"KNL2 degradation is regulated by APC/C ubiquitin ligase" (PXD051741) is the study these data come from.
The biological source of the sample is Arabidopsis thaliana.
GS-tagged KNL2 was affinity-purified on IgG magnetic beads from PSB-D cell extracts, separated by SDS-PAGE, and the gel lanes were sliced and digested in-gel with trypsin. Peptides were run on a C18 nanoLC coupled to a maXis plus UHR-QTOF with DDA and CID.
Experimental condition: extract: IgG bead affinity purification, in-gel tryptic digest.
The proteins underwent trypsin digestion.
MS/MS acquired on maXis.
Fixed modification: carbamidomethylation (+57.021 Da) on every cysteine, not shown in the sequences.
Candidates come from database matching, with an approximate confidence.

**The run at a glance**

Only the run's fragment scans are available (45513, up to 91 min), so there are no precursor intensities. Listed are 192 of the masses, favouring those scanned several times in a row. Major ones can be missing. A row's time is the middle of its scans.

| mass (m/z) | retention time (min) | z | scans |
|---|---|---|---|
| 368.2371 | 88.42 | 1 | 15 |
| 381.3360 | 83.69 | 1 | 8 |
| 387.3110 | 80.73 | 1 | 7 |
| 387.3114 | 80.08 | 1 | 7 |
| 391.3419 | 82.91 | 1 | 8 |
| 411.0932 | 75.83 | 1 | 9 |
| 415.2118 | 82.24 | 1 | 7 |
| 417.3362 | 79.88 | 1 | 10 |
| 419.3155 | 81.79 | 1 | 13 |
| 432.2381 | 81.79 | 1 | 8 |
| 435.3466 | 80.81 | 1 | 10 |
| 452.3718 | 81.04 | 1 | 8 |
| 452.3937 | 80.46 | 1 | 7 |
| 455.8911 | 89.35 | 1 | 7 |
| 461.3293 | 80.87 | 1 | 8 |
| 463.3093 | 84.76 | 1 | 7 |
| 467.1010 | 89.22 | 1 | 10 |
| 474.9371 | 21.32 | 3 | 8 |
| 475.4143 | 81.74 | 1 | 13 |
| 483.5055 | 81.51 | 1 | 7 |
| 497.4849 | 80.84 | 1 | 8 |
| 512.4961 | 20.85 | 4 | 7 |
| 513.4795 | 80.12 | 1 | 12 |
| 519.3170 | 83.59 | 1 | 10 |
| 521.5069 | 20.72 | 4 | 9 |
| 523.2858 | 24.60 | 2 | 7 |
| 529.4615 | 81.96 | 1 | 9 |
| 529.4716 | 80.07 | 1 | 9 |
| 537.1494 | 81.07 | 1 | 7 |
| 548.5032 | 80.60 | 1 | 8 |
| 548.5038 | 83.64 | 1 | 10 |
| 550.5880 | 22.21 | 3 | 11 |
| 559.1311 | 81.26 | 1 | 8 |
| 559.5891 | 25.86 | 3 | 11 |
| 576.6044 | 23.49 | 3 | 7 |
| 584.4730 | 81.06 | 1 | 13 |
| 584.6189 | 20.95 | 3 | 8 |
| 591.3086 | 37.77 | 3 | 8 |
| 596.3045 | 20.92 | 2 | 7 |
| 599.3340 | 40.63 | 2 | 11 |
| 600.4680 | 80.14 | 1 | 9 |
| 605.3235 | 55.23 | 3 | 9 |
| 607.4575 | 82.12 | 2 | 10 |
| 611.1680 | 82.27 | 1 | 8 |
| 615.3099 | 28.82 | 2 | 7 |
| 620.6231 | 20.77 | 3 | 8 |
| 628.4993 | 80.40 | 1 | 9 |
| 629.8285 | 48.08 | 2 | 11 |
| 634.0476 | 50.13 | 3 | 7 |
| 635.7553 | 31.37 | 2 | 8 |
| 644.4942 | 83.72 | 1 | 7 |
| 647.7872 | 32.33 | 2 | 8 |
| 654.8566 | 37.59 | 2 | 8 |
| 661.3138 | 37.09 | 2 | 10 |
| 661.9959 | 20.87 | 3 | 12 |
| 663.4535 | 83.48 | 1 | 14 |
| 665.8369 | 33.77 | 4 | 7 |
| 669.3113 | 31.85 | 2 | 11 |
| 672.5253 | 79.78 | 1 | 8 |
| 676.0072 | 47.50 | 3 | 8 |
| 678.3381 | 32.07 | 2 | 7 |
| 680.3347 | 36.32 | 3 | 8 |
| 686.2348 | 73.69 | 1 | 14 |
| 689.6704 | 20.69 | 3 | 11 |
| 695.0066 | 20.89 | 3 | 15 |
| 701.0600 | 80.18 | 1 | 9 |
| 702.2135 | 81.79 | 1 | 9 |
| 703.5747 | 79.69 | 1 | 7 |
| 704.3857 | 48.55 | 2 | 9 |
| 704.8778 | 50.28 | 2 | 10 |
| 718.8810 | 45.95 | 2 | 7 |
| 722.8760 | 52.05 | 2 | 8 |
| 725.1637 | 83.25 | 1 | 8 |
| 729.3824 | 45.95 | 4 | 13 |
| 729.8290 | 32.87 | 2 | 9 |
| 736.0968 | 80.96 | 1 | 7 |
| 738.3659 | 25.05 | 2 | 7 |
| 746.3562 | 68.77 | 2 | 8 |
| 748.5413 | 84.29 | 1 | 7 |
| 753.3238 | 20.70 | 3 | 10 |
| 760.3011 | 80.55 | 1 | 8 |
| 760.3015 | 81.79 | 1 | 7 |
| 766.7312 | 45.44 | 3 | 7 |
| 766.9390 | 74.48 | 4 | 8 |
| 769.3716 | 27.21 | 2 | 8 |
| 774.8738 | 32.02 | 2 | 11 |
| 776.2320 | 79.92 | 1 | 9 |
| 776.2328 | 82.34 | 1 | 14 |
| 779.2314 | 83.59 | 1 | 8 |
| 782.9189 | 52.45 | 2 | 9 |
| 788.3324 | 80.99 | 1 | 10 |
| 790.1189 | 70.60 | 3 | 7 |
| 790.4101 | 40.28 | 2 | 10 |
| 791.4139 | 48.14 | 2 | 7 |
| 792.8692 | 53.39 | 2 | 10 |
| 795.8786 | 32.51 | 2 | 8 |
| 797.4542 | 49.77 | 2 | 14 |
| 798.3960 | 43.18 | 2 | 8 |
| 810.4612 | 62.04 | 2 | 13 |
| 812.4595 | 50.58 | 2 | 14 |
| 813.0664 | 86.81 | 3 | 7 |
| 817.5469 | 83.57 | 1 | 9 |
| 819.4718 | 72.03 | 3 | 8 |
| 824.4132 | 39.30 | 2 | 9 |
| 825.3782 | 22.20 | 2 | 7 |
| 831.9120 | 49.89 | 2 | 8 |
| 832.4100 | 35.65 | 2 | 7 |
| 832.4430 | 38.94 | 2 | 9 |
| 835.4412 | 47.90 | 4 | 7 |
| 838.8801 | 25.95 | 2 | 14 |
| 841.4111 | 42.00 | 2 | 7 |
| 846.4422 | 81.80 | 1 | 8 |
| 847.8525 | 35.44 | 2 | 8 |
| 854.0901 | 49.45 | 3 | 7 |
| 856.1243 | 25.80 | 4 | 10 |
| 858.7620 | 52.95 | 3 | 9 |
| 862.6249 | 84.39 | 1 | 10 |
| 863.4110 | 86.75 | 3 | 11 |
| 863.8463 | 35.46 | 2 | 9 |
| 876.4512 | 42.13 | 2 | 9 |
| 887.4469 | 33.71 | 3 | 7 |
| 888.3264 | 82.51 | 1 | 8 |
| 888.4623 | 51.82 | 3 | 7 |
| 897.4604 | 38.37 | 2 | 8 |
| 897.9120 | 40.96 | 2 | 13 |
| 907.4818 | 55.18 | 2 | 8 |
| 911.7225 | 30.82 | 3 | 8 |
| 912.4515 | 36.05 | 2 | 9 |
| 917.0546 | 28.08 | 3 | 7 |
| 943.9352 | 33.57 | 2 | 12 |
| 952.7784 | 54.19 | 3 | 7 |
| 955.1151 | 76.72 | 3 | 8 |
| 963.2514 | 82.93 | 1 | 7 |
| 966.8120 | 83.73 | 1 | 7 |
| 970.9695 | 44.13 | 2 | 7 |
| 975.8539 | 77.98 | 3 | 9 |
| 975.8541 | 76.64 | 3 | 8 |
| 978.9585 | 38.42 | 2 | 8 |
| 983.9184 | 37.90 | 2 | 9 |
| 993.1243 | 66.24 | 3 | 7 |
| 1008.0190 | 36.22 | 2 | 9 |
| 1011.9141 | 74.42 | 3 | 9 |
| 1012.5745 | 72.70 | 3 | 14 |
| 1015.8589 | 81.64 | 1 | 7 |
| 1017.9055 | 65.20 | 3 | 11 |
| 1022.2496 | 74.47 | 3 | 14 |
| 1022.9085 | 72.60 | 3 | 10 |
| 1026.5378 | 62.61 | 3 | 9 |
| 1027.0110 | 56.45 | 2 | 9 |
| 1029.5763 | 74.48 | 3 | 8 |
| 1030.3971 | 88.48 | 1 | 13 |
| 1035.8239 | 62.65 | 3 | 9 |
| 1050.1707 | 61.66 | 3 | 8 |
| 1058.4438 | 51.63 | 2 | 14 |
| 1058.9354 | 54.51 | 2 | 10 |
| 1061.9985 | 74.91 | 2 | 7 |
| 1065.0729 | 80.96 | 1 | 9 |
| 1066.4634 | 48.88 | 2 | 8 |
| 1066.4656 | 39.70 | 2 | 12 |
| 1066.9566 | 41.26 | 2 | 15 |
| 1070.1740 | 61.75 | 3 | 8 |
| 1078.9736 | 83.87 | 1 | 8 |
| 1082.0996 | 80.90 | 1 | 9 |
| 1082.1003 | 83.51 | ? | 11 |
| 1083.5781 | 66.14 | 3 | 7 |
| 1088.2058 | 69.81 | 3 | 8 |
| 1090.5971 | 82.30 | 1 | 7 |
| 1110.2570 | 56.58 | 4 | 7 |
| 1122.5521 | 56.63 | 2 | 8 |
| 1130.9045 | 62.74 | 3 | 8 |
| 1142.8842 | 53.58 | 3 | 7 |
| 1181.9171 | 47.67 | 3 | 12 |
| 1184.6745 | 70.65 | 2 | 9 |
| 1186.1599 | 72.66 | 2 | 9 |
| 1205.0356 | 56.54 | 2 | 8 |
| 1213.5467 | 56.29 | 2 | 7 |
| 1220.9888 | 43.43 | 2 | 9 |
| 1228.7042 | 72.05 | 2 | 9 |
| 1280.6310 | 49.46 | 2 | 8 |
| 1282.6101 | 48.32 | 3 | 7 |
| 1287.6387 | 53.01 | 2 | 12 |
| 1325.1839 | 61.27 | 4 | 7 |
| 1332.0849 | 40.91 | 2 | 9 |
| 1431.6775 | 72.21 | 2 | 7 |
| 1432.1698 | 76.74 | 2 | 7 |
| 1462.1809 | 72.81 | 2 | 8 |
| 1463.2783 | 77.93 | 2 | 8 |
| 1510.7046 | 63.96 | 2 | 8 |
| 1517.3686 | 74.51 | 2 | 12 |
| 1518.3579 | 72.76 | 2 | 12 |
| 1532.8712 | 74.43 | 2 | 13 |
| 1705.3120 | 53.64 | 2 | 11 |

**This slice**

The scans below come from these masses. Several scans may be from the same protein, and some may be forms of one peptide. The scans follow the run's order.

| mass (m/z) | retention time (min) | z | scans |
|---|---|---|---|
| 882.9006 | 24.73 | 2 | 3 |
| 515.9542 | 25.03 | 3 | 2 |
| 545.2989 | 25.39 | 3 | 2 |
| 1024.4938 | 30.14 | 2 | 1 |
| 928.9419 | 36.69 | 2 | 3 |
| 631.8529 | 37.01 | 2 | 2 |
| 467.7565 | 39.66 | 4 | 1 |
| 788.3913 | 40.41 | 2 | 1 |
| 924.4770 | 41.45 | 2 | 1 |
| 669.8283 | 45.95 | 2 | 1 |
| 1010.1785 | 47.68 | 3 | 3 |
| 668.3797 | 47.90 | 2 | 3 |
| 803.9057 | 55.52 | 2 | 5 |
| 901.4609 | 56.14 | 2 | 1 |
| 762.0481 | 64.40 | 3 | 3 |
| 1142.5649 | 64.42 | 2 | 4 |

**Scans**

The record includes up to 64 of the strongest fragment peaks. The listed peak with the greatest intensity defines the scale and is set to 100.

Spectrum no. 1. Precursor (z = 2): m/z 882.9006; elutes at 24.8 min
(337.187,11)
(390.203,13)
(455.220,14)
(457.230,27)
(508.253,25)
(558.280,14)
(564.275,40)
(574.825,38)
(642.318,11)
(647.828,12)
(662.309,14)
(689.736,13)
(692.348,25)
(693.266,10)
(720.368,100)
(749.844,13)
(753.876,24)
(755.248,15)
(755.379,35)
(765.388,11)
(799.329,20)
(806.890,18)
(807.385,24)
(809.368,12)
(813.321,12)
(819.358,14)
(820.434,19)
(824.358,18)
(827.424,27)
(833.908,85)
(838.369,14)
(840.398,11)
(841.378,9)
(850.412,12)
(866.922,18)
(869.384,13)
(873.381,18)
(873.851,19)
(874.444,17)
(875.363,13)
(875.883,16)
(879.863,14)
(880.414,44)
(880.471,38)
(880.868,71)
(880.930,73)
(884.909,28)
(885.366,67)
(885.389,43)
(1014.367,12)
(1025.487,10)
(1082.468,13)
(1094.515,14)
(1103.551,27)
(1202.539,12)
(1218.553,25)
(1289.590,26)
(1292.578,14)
Suggested sequence: unknown

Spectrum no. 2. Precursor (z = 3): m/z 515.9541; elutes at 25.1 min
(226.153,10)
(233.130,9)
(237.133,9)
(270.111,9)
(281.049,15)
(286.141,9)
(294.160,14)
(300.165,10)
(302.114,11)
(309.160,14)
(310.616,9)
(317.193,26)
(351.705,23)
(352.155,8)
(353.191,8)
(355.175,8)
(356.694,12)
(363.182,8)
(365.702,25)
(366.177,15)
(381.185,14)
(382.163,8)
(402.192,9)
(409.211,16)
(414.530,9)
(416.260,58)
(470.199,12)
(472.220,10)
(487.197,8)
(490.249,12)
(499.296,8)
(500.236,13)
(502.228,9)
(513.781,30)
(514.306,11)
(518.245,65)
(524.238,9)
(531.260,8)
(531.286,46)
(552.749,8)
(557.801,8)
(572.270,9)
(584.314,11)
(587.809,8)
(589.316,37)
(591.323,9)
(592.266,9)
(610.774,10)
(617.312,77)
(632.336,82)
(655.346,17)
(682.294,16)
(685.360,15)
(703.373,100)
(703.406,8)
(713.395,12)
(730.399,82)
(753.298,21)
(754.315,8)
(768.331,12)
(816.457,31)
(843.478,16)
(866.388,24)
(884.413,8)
Suggested sequence: SGVHHVLIATDVAAR
Confidence: 0.99
Labelled peaks: 237.13 [int(VH)] | 300.17 [y3-17] | 309.16 [b6(2+)] | 317.19 [y3] | 353.19 [a4] | 356.69 [b7-18(2+)] | 363.18 [b4-18] | 365.70 [b7(2+)] | 381.19 [b4] | 416.26 [y4] | 490.25 [a5] | 500.24 [b5-18] | 518.25 [b5] | 531.29 [y5] | 589.32 [a6] | 617.31 [b6] | 632.34 [y6] | 685.36 [y7-18] | 703.37 [y7] | 730.40 [b7] | 816.46 [y8] | 843.48 [b8]

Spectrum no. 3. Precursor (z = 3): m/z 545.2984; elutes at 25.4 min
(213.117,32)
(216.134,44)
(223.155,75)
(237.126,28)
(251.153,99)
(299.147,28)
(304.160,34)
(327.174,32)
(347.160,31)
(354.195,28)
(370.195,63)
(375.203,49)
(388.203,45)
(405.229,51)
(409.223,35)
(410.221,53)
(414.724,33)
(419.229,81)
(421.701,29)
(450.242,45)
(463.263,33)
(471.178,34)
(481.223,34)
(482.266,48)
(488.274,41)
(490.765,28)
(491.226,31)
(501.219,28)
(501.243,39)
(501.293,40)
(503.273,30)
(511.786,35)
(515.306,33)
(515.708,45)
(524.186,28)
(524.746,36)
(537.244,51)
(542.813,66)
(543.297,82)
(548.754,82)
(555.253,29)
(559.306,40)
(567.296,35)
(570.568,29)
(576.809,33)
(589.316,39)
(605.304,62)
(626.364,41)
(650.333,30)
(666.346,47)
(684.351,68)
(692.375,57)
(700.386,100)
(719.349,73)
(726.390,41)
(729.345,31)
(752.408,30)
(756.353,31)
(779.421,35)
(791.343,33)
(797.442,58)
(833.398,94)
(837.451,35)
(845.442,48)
Suggested sequence: HIHLAQHLTTFTSK
Confidence: 0.99
Labelled peaks: 216.13 [y2-18] | 223.16 [a2] | 251.15 [b2] | 370.20 [b3-18] | 388.20 [b3] | 410.22 [b7-18(2+)] | 419.23 [b7(2+)] | 482.27 [y4] | 501.29 [b4] | 567.30 [y10(2+)] | 576.81 [b10(2+)] | 666.35 [y6-18] | 684.35 [y6] | 692.38 [y12(2+)] | 700.39 [b6] | 779.42 [y7-18] | 797.44 [y7] | 837.45 [b7]

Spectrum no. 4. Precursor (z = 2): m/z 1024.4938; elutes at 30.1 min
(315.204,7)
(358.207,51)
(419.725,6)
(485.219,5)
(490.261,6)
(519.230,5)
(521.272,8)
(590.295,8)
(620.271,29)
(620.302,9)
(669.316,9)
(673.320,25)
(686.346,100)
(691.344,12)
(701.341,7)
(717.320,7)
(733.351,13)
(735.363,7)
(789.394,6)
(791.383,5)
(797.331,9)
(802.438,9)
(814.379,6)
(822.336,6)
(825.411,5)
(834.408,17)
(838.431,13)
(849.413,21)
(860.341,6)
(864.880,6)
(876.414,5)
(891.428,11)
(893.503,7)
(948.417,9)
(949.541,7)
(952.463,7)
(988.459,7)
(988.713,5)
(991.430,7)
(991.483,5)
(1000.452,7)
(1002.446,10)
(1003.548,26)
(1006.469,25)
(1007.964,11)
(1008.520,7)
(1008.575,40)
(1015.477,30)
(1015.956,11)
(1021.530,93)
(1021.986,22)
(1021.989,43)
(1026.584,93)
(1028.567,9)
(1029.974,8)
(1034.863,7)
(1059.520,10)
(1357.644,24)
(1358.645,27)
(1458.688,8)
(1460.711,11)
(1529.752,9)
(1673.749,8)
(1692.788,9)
Suggested sequence: NSFVAATPSNPQNQAYPNK
Confidence: 0.90
Labelled peaks: 358.21 [y3] | 521.27 [y4] | 590.30 [b6] | 673.32 [b7-18] | 691.34 [b7] | 834.41 [y7] | 1015.48 [prec-18(2+)] | 1059.52 [y9] | 1357.64 [y12] | 1358.65 [y12+i] | 1458.69 [y13] | 1529.75 [y14] | 1673.75 [b16-17]

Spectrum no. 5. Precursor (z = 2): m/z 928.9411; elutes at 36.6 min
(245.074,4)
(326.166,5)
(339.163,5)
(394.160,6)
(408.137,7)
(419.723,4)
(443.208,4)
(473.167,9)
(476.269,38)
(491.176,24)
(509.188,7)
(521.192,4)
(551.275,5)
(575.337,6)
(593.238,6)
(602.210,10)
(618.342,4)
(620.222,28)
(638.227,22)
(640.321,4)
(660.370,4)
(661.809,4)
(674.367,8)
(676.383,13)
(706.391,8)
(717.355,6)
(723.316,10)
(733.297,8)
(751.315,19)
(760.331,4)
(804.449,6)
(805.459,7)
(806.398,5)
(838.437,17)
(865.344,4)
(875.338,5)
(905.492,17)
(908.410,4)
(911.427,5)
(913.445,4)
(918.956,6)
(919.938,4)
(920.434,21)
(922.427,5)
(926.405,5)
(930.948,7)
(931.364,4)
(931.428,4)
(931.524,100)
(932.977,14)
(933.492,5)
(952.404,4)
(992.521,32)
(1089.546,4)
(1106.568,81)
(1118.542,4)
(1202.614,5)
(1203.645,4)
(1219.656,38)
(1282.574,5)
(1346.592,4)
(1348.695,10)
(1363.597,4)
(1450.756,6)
Suggested sequence: EDYTEINSTQTVSELK
Confidence: 0.99
Labelled peaks: 245.07 [b2] | 394.16 [int(YTE)] | 408.14 [b3] | 476.27 [y4] | 491.18 [b4-18] | 509.19 [b4] | 575.34 [y5] | 620.22 [b5-18] | 638.23 [b5] | 676.38 [y6] | 723.32 [a6] | 733.30 [b6-18] | 751.32 [b6] | 804.45 [y7] | 865.34 [b7] | 905.49 [y8] | 919.94 [prec-18(2+)] | 920.43 [prec-17(2+)] | 952.40 [b8] | 992.52 [y9] | 1089.55 [y10-17] | 1106.57 [y10] | 1202.61 [y11-17] | 1219.66 [y11] | 1348.70 [y12] | 1363.60 [b12-18]

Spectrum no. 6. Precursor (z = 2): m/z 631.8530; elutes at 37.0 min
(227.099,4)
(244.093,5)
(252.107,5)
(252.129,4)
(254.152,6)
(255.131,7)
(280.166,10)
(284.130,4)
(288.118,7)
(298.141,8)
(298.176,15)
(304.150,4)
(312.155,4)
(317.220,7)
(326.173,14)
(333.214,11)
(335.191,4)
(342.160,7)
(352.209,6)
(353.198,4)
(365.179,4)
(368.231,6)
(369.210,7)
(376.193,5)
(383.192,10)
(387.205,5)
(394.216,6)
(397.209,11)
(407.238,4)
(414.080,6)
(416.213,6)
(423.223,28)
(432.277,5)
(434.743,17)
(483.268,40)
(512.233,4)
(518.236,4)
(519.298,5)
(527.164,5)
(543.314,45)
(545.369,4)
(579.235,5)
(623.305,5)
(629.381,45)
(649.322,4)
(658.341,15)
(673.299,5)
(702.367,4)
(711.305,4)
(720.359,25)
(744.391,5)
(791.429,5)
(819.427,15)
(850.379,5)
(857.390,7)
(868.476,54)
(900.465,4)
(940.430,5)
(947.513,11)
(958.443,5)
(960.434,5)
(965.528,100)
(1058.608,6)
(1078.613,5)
Suggested sequence: SPLPPIDPEAVK
Confidence: 0.99
Labelled peaks: 280.17 [b3-18] | 298.14 [int(PEA)] | 298.18 [b3] | 317.22 [y3] | 326.17 [int(PID)] | 397.21 [int(PEAV)] | 423.22 [int(PPID)] | 434.74 [y8(2+)] | 483.27 [y9(2+)] | 543.31 [y5] | 623.31 [int(PIDPEA)] | 649.32 [int(PPIDPE)] | 658.34 [y6] | 868.48 [y8] | 947.51 [y9-18] | 965.53 [y9] | 1078.61 [y10]

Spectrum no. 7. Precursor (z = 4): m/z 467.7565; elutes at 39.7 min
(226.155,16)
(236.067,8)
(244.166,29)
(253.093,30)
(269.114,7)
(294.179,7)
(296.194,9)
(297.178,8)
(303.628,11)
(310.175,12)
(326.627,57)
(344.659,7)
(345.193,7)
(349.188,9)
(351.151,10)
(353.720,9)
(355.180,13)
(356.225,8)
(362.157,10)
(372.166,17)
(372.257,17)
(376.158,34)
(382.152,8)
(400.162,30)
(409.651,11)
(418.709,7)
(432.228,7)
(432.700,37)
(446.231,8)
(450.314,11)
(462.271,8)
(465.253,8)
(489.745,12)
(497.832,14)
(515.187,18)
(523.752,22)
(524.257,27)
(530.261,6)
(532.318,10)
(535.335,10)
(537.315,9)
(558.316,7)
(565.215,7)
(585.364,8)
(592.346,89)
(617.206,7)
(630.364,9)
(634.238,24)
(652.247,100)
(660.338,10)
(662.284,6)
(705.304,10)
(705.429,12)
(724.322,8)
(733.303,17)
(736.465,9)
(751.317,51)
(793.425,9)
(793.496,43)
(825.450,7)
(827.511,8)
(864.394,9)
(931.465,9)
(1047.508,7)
Suggested sequence: no confident match

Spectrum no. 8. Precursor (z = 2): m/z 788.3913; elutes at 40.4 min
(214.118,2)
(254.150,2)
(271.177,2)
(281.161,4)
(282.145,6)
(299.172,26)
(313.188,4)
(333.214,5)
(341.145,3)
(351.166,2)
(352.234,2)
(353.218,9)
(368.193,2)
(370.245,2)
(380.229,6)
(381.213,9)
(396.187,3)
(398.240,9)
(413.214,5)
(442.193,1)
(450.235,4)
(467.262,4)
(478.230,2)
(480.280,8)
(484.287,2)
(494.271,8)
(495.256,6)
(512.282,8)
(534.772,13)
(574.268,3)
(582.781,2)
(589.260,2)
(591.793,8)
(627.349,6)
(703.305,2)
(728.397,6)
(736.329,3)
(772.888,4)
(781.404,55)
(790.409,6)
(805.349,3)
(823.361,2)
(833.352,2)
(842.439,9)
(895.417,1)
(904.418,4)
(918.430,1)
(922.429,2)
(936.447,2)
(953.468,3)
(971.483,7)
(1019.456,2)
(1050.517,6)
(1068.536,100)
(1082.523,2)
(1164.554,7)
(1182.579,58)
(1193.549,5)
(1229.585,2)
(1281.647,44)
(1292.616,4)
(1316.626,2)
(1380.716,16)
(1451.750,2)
Suggested sequence: none found

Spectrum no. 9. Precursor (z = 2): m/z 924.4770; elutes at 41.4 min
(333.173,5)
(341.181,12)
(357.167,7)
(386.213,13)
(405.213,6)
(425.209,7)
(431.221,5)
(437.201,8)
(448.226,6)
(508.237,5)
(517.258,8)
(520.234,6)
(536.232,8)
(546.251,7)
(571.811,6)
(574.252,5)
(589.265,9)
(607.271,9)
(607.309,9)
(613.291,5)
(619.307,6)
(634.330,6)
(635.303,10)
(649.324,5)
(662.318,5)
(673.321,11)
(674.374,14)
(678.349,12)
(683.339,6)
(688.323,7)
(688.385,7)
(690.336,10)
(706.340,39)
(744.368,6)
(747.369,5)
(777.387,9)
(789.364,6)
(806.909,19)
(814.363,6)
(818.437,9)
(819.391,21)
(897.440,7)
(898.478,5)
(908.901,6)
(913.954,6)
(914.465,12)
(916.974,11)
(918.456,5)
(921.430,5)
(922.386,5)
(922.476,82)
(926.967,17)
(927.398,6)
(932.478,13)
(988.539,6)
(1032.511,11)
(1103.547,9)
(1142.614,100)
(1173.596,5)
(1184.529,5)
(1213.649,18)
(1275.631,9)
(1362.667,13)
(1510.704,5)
Suggested sequence: VSDYGLAPIISSTSAPNR
Confidence: 0.90
Labelled peaks: 386.21 [y3] | 405.21 [int(YGLA)] | 571.81 [y11(2+)] | 607.31 [a6] | 635.30 [b6] | 678.35 [a7] | 688.32 [b7-18] | 706.34 [b7] | 819.39 [y8] | 914.47 [y9-18] | 932.48 [y9] | 1142.61 [y11] | 1213.65 [y12]

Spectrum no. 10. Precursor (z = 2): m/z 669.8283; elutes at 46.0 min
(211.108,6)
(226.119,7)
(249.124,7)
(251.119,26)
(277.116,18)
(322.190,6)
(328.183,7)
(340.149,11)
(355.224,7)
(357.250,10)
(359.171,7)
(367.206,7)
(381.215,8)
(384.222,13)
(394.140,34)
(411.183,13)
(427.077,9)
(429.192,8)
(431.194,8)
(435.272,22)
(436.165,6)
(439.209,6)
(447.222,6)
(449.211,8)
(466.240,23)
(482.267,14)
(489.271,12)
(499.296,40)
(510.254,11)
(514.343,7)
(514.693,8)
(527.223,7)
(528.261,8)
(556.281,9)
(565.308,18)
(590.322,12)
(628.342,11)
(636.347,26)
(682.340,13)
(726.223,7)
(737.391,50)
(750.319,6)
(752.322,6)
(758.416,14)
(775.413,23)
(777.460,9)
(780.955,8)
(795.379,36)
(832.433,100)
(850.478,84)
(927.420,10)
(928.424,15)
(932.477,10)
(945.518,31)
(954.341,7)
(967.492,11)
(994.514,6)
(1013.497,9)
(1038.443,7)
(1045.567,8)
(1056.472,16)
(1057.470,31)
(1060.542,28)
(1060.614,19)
Suggested sequence: MFDLGFEPQVR
Confidence: 0.99
Labelled peaks: 251.12 [a2] | 394.14 [b3] | 431.19 [int(GFEP)] | 447.22 [int(LGFE)] | 482.27 [y4-17] | 499.30 [y4] | 628.34 [y5] | 775.41 [y6] | 832.43 [y7] | 945.52 [y8] | 1060.54 [y9]

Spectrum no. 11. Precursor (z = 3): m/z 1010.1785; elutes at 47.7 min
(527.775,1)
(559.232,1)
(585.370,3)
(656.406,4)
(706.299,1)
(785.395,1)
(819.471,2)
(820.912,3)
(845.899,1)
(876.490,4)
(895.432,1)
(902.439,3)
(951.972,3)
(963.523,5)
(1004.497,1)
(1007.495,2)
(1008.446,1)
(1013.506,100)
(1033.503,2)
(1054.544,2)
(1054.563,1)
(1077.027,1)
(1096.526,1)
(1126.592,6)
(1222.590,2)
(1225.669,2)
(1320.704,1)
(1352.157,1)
Suggested sequence: LIVEDTDTSRPNDIAYVYSGYAPLSIR
Confidence: 0.90
Labelled peaks: 585.37 [y5] | 656.41 [y6] | 785.40 [b14(2+)] | 819.47 [y7] | 820.91 [b15(2+)] | 876.49 [y8] | 902.44 [b16(2+)] | 951.97 [b17(2+)] | 963.52 [y9] | 1004.50 [prec-17(3+)] | 1033.50 [b18(2+)] | 1077.03 [b19(2+)] | 1096.53 [b20-18(2+)] | 1126.59 [y10] | 1222.59 [b22(2+)] | 1225.67 [y11] | 1352.16 [y24(2+)]

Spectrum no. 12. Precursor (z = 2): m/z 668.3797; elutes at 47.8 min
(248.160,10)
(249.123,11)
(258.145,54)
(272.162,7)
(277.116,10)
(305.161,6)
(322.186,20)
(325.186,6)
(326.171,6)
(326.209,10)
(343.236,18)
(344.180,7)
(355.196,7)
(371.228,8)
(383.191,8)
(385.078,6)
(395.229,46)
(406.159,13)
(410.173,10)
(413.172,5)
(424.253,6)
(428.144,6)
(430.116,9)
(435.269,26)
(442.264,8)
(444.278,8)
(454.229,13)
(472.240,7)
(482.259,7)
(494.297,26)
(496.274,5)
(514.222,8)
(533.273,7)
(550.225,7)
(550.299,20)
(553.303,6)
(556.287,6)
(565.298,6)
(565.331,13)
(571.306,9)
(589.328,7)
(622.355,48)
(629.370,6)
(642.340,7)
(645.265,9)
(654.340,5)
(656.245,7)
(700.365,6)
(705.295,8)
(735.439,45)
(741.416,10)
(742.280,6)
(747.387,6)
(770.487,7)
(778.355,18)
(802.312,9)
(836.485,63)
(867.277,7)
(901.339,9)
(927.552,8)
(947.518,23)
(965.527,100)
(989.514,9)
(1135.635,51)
Suggested sequence: ELKEAFKELTK
Confidence: 0.75
Labelled peaks: 248.16 [y2] | 326.17 [int(ELT-18)] | 343.24 [a3] | 344.18 [int(ELT)] | 371.23 [b3] | 442.26 [int(LKEA)] | 482.26 [b4-18] | 571.31 [b5] | 700.37 [b6-18] | 836.49 [y7] | 947.52 [y8-18] | 965.53 [y8]

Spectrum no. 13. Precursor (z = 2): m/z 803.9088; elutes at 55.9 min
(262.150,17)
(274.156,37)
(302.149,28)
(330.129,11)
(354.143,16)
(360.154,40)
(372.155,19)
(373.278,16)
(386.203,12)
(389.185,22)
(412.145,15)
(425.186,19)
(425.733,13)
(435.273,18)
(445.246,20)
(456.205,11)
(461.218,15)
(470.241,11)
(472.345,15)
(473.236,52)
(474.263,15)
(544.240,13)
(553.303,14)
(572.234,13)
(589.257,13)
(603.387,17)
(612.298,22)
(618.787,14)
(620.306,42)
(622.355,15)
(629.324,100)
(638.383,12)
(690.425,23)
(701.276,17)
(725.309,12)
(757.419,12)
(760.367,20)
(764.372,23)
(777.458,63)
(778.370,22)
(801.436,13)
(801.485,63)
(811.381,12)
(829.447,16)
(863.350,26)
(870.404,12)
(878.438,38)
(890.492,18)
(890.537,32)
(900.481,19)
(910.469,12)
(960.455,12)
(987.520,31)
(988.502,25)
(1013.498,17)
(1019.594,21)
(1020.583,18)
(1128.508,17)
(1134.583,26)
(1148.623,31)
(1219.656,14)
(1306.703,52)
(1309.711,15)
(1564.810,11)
Suggested sequence: [Gln->pyro-Glu]-QTFLFSATVPEEVR
Confidence: 0.90
Labelled peaks: 360.15 [b3] | 386.20 [y3-17] | 445.25 [a4] | 456.21 [b4-17] | 473.24 [b4] | 612.30 [y5-17] | 620.31 [b5] | 629.32 [y5] | 760.37 [b7-18] | 778.37 [b7] | 829.45 [y7] | 900.48 [y8] | 987.52 [y9] | 1134.58 [y10]

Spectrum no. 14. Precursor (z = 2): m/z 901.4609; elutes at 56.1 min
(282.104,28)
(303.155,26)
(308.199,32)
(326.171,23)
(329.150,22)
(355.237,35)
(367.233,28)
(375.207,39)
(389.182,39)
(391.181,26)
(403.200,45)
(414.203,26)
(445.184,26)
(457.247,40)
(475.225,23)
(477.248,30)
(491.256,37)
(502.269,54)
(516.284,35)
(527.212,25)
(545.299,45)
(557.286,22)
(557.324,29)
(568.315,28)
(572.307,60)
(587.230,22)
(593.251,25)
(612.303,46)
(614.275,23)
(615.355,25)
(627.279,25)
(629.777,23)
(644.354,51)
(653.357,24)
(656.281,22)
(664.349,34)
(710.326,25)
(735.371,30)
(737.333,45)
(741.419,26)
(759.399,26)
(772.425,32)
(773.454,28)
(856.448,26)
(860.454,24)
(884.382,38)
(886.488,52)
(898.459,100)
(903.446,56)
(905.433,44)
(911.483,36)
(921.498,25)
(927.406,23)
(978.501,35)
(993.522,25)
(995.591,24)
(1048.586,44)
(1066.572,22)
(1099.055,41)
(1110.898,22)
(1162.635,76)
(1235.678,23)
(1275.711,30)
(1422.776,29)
Suggested sequence: YSEFINFPISLWASK
Confidence: 0.90
Labelled peaks: 491.26 [y4] | 516.28 [y9-17(2+)] | 527.21 [b4] | 884.38 [b7-17] | 1048.59 [y9] | 1162.64 [y10] | 1275.71 [y11] | 1422.78 [y12]

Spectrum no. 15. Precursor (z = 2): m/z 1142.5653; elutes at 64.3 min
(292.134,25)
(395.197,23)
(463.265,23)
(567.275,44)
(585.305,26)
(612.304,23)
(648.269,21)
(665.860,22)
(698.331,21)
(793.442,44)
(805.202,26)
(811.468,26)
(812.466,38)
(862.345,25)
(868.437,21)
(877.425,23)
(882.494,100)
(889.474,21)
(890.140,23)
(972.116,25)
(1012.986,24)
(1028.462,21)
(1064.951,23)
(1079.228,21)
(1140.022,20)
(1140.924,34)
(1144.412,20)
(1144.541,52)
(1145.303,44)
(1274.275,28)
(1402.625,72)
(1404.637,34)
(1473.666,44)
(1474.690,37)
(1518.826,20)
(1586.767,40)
Suggested sequence: EGEGVLLLAPWEEYFMSSVK
Confidence: 0.60
Labelled peaks: 567.28 [b6-18] | 793.44 [b8-18] | 882.49 [b9] | 1402.63 [y11] | 1473.67 [y12] | 1586.77 [b14]

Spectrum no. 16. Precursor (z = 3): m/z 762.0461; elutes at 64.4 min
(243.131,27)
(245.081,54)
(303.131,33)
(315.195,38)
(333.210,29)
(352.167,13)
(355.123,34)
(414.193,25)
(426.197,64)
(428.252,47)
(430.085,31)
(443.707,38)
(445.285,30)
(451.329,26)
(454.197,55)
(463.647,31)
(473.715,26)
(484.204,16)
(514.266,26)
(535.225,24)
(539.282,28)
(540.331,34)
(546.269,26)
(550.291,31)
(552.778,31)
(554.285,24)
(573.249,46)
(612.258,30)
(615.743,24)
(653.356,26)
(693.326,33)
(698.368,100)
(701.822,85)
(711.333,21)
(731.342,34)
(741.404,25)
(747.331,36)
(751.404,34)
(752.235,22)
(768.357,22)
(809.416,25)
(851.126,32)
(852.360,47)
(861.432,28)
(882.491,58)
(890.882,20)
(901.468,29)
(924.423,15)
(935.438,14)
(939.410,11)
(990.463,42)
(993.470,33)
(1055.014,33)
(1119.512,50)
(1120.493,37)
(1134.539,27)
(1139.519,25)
Suggested sequence: EGEGVLLLAPWEEYFMSSVK
Confidence: 0.90
Labelled peaks: 333.21 [y3] | 355.12 [b4-18] | 454.20 [b5-18] | 698.37 [b7] | 701.82 [y11(2+)] | 852.36 [int(PWEEYF)] | 861.43 [y7] | 882.49 [b9] | 990.46 [y8] | 1119.51 [y9]

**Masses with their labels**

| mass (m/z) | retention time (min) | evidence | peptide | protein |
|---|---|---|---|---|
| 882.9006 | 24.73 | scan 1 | unknown | - |
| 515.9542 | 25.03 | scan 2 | SGVHHVLIATDVAAR | RH24 |
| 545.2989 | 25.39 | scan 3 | HIHLAQHLTTFTSK | VPS33 |
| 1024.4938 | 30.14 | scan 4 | NSFVAATPSNPQNQAYPNK | RH24 |
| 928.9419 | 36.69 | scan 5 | EDYTEINSTQTVSELK | VPS33 |
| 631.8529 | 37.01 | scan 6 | SPLPPIDPEAVK | RH26 |
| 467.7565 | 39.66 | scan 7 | unknown | - |
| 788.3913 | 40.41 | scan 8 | unknown | - |
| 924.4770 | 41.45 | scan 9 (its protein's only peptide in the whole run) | VSDYGLAPIISSTSAPNR | At3g02880 (rests on one peptide) |
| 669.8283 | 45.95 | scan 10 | MFDLGFEPQVR | RH24 |
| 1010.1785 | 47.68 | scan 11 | LIVEDTDTSRPNDIAYVYSGYAPLSIR | VPS33 |
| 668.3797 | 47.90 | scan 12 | ELKEAFKELTK (uncertain) | HSP90-7, if the peptide is right |
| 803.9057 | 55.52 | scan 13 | [Gln->pyro-Glu]-QTFLFSATVPEEVR | RH26 (or a close relative) |
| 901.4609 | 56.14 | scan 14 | YSEFINFPISLWASK | HSP90-7 |
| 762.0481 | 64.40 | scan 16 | EGEGVLLLAPWEEYFMSSVK | RH26 |
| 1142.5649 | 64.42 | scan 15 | EGEGVLLLAPWEEYFMSSVK (uncertain) | RH26, if the peptide is right |

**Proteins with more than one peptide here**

- Scans 2, 4 and 10: 3 peptides of DEAD-box ATP-dependent RNA helicase 24 (RH24, O22907). These scans cover residues 387-397, 521-535 and 681-699 of its 760 residues.
- Scans 3, 5 and 11: 3 peptides of Vacuolar protein-sorting-associated protein 33 homolog (VPS33, Q94KJ7). These scans cover residues 312-327, 342-355 and 459-485 of its 592 residues.
- Scans 6, 13 and 16: 3 peptides of DEAD-box ATP-dependent RNA helicase 26 (RH26, Q9FNM7). These scans cover residues 570-583, 737-756 and 763-774 of its 850 residues. 1 of the peptides could also come from a close relative. Scan 15 may belong here too.